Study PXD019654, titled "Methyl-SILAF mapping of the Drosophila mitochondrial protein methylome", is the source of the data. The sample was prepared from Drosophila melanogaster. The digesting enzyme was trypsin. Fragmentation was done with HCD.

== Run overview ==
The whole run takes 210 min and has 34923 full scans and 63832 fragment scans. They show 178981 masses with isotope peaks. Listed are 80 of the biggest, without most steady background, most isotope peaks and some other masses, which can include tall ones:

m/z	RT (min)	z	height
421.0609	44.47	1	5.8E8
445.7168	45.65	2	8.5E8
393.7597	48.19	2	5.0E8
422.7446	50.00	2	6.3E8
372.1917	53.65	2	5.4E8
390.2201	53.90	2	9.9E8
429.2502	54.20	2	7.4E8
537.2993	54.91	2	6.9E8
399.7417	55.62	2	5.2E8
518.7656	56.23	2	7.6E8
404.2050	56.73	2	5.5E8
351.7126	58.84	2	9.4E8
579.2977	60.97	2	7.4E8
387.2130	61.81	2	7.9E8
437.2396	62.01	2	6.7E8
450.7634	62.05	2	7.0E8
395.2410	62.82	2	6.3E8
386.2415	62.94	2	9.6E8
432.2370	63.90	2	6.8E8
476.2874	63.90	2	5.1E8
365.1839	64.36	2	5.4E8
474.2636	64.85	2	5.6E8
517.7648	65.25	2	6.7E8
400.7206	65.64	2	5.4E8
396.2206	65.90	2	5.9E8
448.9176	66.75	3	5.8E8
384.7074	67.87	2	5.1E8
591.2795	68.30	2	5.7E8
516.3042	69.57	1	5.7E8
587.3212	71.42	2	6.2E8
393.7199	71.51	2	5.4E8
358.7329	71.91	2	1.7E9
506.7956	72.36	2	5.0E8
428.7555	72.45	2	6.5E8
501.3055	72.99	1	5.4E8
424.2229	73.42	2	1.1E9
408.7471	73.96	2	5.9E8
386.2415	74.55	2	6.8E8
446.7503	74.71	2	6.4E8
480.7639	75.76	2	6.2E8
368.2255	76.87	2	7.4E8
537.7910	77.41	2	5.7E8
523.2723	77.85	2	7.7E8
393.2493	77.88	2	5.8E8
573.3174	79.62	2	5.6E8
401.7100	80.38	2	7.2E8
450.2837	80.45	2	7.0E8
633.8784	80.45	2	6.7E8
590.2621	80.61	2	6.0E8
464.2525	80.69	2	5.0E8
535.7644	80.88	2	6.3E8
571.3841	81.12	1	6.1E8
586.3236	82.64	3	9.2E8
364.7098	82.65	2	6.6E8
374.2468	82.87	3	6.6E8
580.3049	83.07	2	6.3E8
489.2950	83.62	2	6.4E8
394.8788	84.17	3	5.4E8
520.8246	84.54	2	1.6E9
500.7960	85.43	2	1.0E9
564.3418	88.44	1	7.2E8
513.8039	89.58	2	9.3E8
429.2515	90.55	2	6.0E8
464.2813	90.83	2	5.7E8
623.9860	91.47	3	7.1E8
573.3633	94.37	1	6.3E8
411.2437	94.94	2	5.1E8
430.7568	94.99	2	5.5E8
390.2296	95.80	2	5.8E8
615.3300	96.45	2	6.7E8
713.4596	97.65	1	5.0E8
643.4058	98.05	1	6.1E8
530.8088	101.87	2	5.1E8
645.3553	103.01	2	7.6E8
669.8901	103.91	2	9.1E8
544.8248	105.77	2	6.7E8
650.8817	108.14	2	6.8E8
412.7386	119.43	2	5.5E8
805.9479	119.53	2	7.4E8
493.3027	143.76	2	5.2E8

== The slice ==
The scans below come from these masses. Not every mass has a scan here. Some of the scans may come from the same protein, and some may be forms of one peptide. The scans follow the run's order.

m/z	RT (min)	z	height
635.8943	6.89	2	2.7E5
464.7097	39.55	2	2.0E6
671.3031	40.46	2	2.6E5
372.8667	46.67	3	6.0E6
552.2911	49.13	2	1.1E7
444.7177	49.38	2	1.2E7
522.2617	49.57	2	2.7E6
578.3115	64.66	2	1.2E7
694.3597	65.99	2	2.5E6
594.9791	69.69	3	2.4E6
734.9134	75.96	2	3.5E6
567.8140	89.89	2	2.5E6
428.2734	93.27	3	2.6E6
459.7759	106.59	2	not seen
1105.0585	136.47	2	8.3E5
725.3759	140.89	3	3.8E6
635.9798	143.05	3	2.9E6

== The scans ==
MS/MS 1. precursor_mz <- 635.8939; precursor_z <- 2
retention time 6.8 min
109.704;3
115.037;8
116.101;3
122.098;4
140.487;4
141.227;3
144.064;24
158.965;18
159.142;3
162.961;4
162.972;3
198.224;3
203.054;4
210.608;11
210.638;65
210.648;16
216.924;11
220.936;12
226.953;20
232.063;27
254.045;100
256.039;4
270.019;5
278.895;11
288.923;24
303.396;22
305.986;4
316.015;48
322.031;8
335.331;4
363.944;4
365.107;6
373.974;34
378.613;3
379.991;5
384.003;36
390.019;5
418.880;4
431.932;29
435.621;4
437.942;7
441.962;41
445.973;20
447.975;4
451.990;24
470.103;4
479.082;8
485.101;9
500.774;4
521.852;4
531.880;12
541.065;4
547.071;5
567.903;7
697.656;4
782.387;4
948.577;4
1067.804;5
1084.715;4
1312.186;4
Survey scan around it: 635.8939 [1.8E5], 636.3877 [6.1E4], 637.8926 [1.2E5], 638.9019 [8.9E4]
Likeliest peptide: unassigned

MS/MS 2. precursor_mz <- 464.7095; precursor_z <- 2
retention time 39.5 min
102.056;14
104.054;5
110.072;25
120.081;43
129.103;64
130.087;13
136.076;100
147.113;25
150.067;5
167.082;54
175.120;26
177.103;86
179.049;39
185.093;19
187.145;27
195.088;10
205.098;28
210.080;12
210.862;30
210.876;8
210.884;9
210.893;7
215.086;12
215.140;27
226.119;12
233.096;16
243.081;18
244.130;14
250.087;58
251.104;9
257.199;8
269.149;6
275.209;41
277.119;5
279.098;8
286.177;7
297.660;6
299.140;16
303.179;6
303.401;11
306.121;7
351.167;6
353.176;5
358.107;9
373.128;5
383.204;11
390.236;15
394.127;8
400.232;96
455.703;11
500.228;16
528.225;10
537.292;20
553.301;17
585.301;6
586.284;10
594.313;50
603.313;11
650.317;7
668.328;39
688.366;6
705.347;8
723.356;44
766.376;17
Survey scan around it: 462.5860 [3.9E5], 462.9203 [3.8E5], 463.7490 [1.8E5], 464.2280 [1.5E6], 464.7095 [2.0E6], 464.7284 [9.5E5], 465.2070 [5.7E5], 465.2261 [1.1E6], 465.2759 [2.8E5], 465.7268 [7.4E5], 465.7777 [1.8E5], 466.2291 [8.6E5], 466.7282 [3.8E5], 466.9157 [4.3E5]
Likeliest peptide: EMDYDKK, 99%
Fragment assignments:
136.076  immonium Y
129.103  y1-H2O+
275.209  y2+
668.328  y5+
147.113  y1+
243.081  b2-H2O+
553.301  y4+
233.096  a2+
390.236  y3+
102.056  a1+
130.087  y1-NH3+
455.703  precursor-H2O++
358.107  b3-H2O+
257.199  y2-H2O+
394.127  int DYD
650.317  y5-H2O+
104.054  immonium M

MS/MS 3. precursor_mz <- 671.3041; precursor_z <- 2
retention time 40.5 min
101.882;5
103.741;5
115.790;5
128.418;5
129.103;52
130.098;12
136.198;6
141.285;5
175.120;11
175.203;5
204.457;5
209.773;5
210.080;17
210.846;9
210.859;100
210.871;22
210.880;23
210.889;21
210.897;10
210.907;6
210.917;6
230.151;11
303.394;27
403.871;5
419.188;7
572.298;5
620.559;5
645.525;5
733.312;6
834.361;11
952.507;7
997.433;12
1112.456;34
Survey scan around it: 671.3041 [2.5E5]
Likeliest peptide: TKDYTAQDEDR, 99%
Fragment assignments:
1112.456  y9+
997.433  y8+
834.361  y7+
175.120  y1+
230.151  b2+
419.188  y3+
733.312  y6+

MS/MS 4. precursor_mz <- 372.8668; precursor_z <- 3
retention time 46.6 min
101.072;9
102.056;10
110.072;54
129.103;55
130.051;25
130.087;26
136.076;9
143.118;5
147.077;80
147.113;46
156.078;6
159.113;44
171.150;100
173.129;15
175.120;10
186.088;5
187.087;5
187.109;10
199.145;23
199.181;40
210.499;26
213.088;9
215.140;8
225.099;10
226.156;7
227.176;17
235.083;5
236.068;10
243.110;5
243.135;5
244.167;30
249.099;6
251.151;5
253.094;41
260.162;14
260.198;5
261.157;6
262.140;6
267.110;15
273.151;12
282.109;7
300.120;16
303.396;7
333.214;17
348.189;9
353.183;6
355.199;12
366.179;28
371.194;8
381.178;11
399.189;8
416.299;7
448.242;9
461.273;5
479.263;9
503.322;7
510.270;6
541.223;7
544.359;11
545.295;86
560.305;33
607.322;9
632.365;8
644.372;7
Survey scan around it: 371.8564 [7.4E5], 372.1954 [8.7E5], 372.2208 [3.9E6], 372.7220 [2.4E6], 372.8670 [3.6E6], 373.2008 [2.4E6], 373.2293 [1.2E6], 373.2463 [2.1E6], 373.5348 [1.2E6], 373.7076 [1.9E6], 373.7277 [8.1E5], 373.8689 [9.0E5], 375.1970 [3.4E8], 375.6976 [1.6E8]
Likeliest peptide: DHLLQHEPK, 99%
Fragment assignments:
129.103  y1-H2O+
110.072  immonium H
147.113  y1+
253.094  b2+
244.167  y2+
366.179  b3+
130.087  y1-NH3+
355.199  y3-H2O+
225.099  a2+
102.056  immonium E
187.109  y3++
479.263  b4+
101.072  immonium Q
607.322  b5+
226.156  y2-H2O+
510.270  y4+
235.083  b2-H2O+

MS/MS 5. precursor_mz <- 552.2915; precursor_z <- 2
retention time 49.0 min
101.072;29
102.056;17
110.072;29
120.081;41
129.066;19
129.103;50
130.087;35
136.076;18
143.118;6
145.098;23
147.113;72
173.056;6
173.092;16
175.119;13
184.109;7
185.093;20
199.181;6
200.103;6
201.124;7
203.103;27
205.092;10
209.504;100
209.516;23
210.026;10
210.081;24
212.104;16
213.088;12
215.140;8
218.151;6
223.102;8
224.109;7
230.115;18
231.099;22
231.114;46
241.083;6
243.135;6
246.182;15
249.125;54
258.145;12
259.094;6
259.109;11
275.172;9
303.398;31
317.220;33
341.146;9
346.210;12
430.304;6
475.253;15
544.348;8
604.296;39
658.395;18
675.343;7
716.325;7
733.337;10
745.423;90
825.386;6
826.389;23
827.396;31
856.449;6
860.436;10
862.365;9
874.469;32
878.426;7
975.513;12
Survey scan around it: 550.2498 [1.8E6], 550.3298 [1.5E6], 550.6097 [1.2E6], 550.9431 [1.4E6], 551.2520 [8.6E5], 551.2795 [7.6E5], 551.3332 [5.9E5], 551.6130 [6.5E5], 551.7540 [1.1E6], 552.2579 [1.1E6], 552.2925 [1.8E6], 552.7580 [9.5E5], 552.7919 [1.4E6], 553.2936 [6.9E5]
Likeliest peptide: GATESNNIAVK, 99%
Fragment assignments:
745.423  y7+
147.113  y1+
129.103  y1-H2O+
130.087  y1-NH3+
317.220  y3+
874.469  y8+
101.072  a2+
129.066  b2+
658.395  y6+
230.115  b3+
102.056  immonium E
212.104  b3-H2O+
246.182  y2+
975.513  y9+
341.146  b4-H2O+
544.348  y5+
856.449  y8-H2O+
430.304  y4+

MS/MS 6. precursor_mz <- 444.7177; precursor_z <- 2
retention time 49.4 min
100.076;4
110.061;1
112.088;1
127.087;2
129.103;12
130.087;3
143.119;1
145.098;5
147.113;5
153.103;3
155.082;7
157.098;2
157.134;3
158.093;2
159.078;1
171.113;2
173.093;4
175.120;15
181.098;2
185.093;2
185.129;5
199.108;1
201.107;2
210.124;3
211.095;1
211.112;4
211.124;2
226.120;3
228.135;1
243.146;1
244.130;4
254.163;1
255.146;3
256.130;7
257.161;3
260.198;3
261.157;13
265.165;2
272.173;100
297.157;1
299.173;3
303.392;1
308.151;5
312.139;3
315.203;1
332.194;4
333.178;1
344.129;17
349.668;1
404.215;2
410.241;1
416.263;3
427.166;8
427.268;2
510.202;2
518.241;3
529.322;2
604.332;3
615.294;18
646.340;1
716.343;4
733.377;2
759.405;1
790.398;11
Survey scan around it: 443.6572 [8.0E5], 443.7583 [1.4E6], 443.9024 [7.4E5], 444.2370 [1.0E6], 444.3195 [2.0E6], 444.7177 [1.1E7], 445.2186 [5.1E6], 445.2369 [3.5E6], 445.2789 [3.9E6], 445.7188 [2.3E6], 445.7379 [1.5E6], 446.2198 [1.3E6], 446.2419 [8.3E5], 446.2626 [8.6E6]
Likeliest peptide: ATTPMDPR, 98%
Fragment assignments:
272.173  y2+
615.294  y5+
344.129  int PMD
175.120  y1+
256.130  b3-H2O+
155.082  b2-H2O+
308.151  y5++
145.098  a2+
716.343  y6+
173.093  b2+
518.241  y4+
255.146  y2-NH3+
171.113  int TP-CO
181.098  int TP-H2O
158.093  y1-NH3+
199.108  int TP
254.163  y2-H2O+
349.668  y6-H2O++
112.088  immonium R-NH3

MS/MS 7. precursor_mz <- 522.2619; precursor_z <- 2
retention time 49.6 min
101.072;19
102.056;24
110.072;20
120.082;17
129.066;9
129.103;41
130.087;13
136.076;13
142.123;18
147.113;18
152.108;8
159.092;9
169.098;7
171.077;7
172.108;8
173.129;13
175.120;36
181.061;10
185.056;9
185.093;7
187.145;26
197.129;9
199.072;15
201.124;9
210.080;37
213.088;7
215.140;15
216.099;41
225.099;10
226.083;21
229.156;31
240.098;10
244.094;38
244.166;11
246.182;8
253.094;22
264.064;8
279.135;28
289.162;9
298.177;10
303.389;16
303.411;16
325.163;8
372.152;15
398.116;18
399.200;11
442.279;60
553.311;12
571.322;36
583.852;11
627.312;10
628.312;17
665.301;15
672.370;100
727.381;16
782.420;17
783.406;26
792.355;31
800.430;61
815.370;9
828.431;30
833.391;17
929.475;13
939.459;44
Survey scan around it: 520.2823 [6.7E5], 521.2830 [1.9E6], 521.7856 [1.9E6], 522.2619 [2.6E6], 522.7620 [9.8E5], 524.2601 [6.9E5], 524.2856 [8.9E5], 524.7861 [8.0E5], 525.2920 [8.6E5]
Likeliest peptide: NEQTEGRPL, 99%
Fragment assignments:
672.370  y6+
800.430  y7+
442.279  y4+
216.099  a2+
244.094  b2+
571.322  y5+
229.156  y2+
783.406  y7-NH3+
102.056  immonium E
226.083  b2-H2O+
101.072  immonium Q
782.420  y7-H2O+
372.152  b3+
929.475  y8+
553.311  y5-H2O+
815.370  b7+

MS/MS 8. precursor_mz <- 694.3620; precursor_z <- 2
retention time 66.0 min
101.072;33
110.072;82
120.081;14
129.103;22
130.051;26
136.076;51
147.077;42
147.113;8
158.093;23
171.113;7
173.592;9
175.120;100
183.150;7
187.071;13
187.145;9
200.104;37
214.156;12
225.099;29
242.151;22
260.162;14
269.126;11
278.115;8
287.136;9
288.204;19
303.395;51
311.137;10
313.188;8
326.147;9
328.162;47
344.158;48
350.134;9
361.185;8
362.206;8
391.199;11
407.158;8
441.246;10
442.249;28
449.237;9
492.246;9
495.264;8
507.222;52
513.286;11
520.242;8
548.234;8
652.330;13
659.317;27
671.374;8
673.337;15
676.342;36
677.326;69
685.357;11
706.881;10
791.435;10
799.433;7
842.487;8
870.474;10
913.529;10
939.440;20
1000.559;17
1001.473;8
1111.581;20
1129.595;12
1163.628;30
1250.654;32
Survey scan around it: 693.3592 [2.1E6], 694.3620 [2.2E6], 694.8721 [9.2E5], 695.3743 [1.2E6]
Likeliest peptide: HSYSAGLQLQQR, 99%
Fragment assignments:
175.120  y1+
110.072  immonium H
136.076  immonium Y
101.072  immonium Q
1250.654  y11+
1163.628  y10+
225.099  b2+
158.093  y1-NH3+
242.151  int AGL
1000.559  y9+
685.357  precursor-H2O++
913.529  y8+
842.487  y7+

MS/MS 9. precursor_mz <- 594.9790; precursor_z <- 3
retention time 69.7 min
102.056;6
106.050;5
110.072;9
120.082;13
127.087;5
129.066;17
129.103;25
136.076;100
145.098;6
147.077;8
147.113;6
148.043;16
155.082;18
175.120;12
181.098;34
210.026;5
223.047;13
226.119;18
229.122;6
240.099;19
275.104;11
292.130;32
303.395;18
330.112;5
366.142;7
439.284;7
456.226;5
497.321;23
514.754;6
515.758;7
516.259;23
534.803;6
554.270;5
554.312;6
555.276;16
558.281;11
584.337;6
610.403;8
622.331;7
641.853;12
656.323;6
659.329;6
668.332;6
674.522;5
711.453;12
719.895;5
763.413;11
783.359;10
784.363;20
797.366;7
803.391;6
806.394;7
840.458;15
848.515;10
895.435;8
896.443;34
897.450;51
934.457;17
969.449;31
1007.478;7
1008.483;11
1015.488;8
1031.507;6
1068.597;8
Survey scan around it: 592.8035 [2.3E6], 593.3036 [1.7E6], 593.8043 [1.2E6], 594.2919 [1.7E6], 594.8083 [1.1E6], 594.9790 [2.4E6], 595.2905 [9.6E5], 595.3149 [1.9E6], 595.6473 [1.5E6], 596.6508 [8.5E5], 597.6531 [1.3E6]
Likeliest peptide: EQSGVDVGYHTIPKPR, 99%
Fragment assignments:
136.076  immonium Y
497.321  y4+
240.099  b2-H2O+
641.853  y11++
175.120  y1+
711.453  y6+
763.413  y14++
848.515  y7+
110.072  immonium H
1068.597  y9+
610.403  y5+
584.337  y10++
102.056  a1+
534.803  y9++
719.895  y13++

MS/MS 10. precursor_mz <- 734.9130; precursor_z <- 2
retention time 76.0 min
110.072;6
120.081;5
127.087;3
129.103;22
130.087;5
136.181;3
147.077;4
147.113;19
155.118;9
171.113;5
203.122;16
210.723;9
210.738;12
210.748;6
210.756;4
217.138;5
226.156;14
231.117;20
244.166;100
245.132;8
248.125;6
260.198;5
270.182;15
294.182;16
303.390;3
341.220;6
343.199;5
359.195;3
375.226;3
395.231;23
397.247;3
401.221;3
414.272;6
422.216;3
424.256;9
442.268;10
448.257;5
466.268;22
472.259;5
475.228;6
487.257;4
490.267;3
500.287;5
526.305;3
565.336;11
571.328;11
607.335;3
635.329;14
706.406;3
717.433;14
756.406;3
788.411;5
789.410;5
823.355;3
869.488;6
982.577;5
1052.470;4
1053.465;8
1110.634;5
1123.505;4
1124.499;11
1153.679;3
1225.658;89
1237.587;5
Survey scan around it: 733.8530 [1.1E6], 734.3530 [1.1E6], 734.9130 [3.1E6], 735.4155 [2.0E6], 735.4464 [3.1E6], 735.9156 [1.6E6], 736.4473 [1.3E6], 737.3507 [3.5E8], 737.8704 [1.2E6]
Likeliest peptide: AREQVATLIGADPK, 90%
Fragment assignments:
244.166  y2+
1225.658  b12+
129.103  y1-H2O+
147.113  y1+
226.156  y2-H2O+
869.488  b8+
1110.634  b11+
130.087  y1-NH3+
982.577  b9+
487.257  y5+
756.406  b7+
359.195  y3+

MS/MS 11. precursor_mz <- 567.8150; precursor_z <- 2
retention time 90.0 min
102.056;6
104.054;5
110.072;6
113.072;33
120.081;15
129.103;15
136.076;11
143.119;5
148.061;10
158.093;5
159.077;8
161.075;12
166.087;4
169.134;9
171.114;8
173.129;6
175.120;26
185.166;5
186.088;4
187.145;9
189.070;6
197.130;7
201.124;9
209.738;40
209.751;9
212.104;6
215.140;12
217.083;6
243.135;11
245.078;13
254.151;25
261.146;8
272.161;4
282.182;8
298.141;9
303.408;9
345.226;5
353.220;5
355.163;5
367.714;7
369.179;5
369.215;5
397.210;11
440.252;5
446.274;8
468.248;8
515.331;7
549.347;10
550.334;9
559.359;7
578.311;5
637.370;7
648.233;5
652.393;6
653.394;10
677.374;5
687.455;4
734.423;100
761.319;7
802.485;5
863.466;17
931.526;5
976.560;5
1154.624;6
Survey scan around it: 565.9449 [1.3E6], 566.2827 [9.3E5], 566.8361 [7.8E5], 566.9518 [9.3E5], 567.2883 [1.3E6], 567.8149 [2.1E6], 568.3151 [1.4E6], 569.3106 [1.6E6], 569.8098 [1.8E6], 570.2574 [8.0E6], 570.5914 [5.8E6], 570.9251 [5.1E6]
Likeliest peptide: ASLEPSYVLR, 99%
Fragment assignments:
734.423  y6+
175.120  y1+
254.151  b3-H2O+
863.466  y7+
136.076  immonium Y
550.334  y4+
159.077  b2+
367.714  y6++
637.370  y5+
102.056  immonium E
158.093  y1-NH3+
272.161  b3+

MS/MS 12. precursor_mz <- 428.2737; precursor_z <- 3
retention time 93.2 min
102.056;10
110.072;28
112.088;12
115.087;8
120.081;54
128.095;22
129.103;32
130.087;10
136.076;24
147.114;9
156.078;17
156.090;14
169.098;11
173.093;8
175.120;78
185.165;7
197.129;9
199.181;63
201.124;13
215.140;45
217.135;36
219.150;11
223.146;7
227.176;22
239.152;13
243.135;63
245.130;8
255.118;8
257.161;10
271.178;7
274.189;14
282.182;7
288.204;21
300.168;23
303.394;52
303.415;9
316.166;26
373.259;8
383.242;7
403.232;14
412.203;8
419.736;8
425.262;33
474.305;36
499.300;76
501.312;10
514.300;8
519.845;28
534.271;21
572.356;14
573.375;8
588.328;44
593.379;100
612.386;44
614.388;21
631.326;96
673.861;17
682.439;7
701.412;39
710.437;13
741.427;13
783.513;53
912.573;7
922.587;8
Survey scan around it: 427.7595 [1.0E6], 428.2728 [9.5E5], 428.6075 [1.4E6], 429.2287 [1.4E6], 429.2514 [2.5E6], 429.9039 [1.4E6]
Likeliest peptide: PFVRPLVTVVR, 99%
Fragment assignments:
593.379  y10++
175.120  y1+
120.081  immonium F
783.513  y7+
217.135  a2+
474.305  y4+
519.845  y9++
274.189  y2+
710.437  b6+
112.088  immonium R-NH3
257.161  y2-NH3+
245.130  b2+
373.259  y3+
573.375  y5+
922.587  y8-NH3+
682.439  a6+

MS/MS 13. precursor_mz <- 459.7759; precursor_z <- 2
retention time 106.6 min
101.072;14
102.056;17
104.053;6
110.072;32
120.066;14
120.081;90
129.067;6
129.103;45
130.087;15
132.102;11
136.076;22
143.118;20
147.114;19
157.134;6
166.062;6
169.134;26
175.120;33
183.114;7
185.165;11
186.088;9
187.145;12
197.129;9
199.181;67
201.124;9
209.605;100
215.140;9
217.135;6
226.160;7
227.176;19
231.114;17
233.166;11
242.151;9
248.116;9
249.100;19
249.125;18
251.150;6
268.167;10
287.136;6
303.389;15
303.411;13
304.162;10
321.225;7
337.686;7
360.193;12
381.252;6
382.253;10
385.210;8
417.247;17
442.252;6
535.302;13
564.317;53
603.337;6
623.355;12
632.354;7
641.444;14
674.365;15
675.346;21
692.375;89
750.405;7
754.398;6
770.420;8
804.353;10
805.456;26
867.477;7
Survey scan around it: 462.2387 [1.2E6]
Likeliest peptide: LLQFLER, 99%
Fragment assignments:
120.081  immonium F
692.375  y5+
199.181  a2+
564.317  y4+
175.120  y1+
805.456  y6+
675.346  y5-NH3+
227.176  b2+
102.056  immonium E
417.247  y3+
674.365  y5-H2O+
101.072  immonium Q
304.162  y2+
337.686  y5-H2O++
287.136  y2-NH3+

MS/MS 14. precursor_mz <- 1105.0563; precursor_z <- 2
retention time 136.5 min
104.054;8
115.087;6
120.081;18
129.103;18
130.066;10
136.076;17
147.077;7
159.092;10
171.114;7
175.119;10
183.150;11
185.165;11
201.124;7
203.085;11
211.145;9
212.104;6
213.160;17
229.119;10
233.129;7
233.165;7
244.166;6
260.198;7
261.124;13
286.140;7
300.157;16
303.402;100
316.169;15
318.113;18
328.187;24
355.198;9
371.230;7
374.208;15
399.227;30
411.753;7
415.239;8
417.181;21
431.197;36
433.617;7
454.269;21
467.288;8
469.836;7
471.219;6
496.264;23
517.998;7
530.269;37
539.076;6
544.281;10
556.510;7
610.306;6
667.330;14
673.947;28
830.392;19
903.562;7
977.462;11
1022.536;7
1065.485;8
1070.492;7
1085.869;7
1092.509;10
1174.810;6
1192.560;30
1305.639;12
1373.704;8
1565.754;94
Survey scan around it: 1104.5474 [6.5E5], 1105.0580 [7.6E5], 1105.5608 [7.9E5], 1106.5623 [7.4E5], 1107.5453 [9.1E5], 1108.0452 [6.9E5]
Likeliest peptide: VLDAMLPYLTNFYGNPHSR with an M+1 precursor, 99%
Fragment assignments:
1565.754  y13+
530.269  b5+
431.197  int LDAM
399.227  b4+
1192.560  y10+
328.187  b3+
496.264  y4+
830.392  y7+
120.081  immonium F
318.113  int DAM
136.076  immonium Y
213.160  b2+
300.157  int LDA
374.208  int LPY
316.169  int AML
667.330  y6+
1305.639  y11+
185.165  a2+
977.462  y8+
175.119  y1+
104.054  immonium M
371.230  a4+
610.306  y5+

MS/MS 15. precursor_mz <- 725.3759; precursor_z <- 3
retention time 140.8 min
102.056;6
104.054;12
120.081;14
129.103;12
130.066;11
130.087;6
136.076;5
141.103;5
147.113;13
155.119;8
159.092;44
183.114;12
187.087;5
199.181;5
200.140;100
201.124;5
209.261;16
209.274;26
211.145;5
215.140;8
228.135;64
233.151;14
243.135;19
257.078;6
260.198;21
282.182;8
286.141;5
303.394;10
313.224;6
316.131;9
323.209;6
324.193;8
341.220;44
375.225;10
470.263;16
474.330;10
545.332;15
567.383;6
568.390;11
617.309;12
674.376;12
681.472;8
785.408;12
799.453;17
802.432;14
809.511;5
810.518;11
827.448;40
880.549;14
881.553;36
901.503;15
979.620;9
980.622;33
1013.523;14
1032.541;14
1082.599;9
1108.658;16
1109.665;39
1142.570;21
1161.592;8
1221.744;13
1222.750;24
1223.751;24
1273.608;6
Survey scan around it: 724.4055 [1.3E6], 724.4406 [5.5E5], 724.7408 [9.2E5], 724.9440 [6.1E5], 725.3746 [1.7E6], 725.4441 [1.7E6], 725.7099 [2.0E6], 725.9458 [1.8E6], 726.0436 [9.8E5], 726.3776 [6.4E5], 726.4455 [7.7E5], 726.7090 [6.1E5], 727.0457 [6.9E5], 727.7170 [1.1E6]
Likeliest peptide: LREMSPLWEMVQEGIDLK, 99%
Fragment assignments:
159.092  immonium W
827.448  b7+
260.198  y2+
1142.570  b9+
799.453  a7+
545.332  y5+
901.503  y8+
1013.523  b8+
802.432  y7+
1032.541  y9+
147.113  y1+
617.309  b5+
674.376  y6+
104.054  immonium M
785.408  y7-NH3+
129.103  y1-H2O+
375.225  y3+
1161.592  y10+
1273.608  b10+
130.087  y1-NH3+
102.056  immonium E
286.141  int GID

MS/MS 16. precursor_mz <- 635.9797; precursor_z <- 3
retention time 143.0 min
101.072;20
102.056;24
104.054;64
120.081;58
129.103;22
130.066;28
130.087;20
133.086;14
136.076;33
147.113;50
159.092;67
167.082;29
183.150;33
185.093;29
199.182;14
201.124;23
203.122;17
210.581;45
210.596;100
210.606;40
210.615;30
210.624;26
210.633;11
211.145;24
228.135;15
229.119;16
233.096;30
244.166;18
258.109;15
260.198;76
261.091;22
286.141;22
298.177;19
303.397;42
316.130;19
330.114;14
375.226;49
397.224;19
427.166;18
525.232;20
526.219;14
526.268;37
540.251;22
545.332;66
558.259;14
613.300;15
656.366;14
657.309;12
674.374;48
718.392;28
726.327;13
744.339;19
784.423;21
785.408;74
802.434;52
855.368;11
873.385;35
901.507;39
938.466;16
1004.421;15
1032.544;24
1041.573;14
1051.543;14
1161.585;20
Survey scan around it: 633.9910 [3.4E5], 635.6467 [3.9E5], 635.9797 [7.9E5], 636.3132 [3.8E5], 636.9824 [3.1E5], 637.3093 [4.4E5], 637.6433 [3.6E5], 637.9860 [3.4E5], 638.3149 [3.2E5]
Likeliest peptide: EMSPLWEMVQEGIDLK with an M+1 precursor, 99%
Fragment assignments:
260.198  y2+
785.408  y7-NH3+
159.092  immonium W
545.332  y5+
104.054  immonium M
802.434  y7+
147.113  y1+
375.226  y3+
674.374  y6+
901.507  y8+
526.268  int PLWE
873.385  b7+
183.150  int PL-CO
233.096  a2+
167.082  int SP-H2O
185.093  int SP
211.145  int PL
1032.544  y9+
102.056  a1+
201.124  int ID-CO
540.251  b5-H2O+
286.141  int GID
261.091  b2+
129.103  y1-H2O+
784.423  y7-H2O+
1161.585  y10+
101.072  immonium Q
130.087  y1-NH3+
298.177  int SPL
316.130  int WE
744.339  b6+
397.224  int PLW
427.166  b4-H2O+
229.119  int ID
228.135  int VQ
258.109  int QE
1004.421  b8+
558.259  b5+
656.366  y6-H2O+
330.114  b3-H2O+
726.327  b6-H2O+
657.309  int PLWEM
855.368  b7-H2O+

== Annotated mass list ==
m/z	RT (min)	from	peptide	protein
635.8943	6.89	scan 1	unknown	-
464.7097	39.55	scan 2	EMDYDKK	Nfs1
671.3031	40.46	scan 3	TKDYTAQDEDR	Lipt2
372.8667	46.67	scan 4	DHLLQHEPK	GH08048p (Q9V9W4)
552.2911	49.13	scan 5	GATESNNIAVK	Nfs1
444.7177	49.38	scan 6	ATTPMDPR	Nfs1
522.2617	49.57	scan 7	NEQTEGRPL	Nfs1
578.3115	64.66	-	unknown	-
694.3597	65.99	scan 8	HSYSAGLQLQQR	Lipt2
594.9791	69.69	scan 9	EQSGVDVGYHTIPKPR	GH08048p (Q9V9W4)
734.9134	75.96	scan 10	AREQVATLIGADPK	Nfs1
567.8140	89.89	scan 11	ASLEPSYVLR	Nfs1
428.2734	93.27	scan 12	PFVRPLVTVVR	Lipt2
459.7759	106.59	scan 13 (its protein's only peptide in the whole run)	LLQFLER	mldr (rests on one peptide)
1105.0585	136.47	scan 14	VLDAMLPYLTNFYGNPHSR with an M+1 precursor	Nfs1
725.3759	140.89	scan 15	LREMSPLWEMVQEGIDLK	Nfs1
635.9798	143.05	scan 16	EMSPLWEMVQEGIDLK with an M+1 precursor	Nfs1

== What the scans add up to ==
- Scans 2, 5, 6, 7, 10, 11, 14, 15 and 16: 9 peptides of Cysteine desulfurase, mitochondrial (Nfs1, Q9VKD3). These scans cover residues 56-64, 70-96, 111-124, 131-141, 319-325, 389-398 and 438-455 of its 462 residues.
- Scans 3, 8 and 12: 3 peptides of Putative lipoyltransferase 2, mitochondrial (Lipt2, Q9VN27). These scans cover residues 2-12, 16-27 and 60-70 of its 234 residues.
- Scans 4 and 9: 2 peptides of GH08048p (Dmel\CG1774, Q9V9W4). These scans cover residues 70-94 of its 472 residues.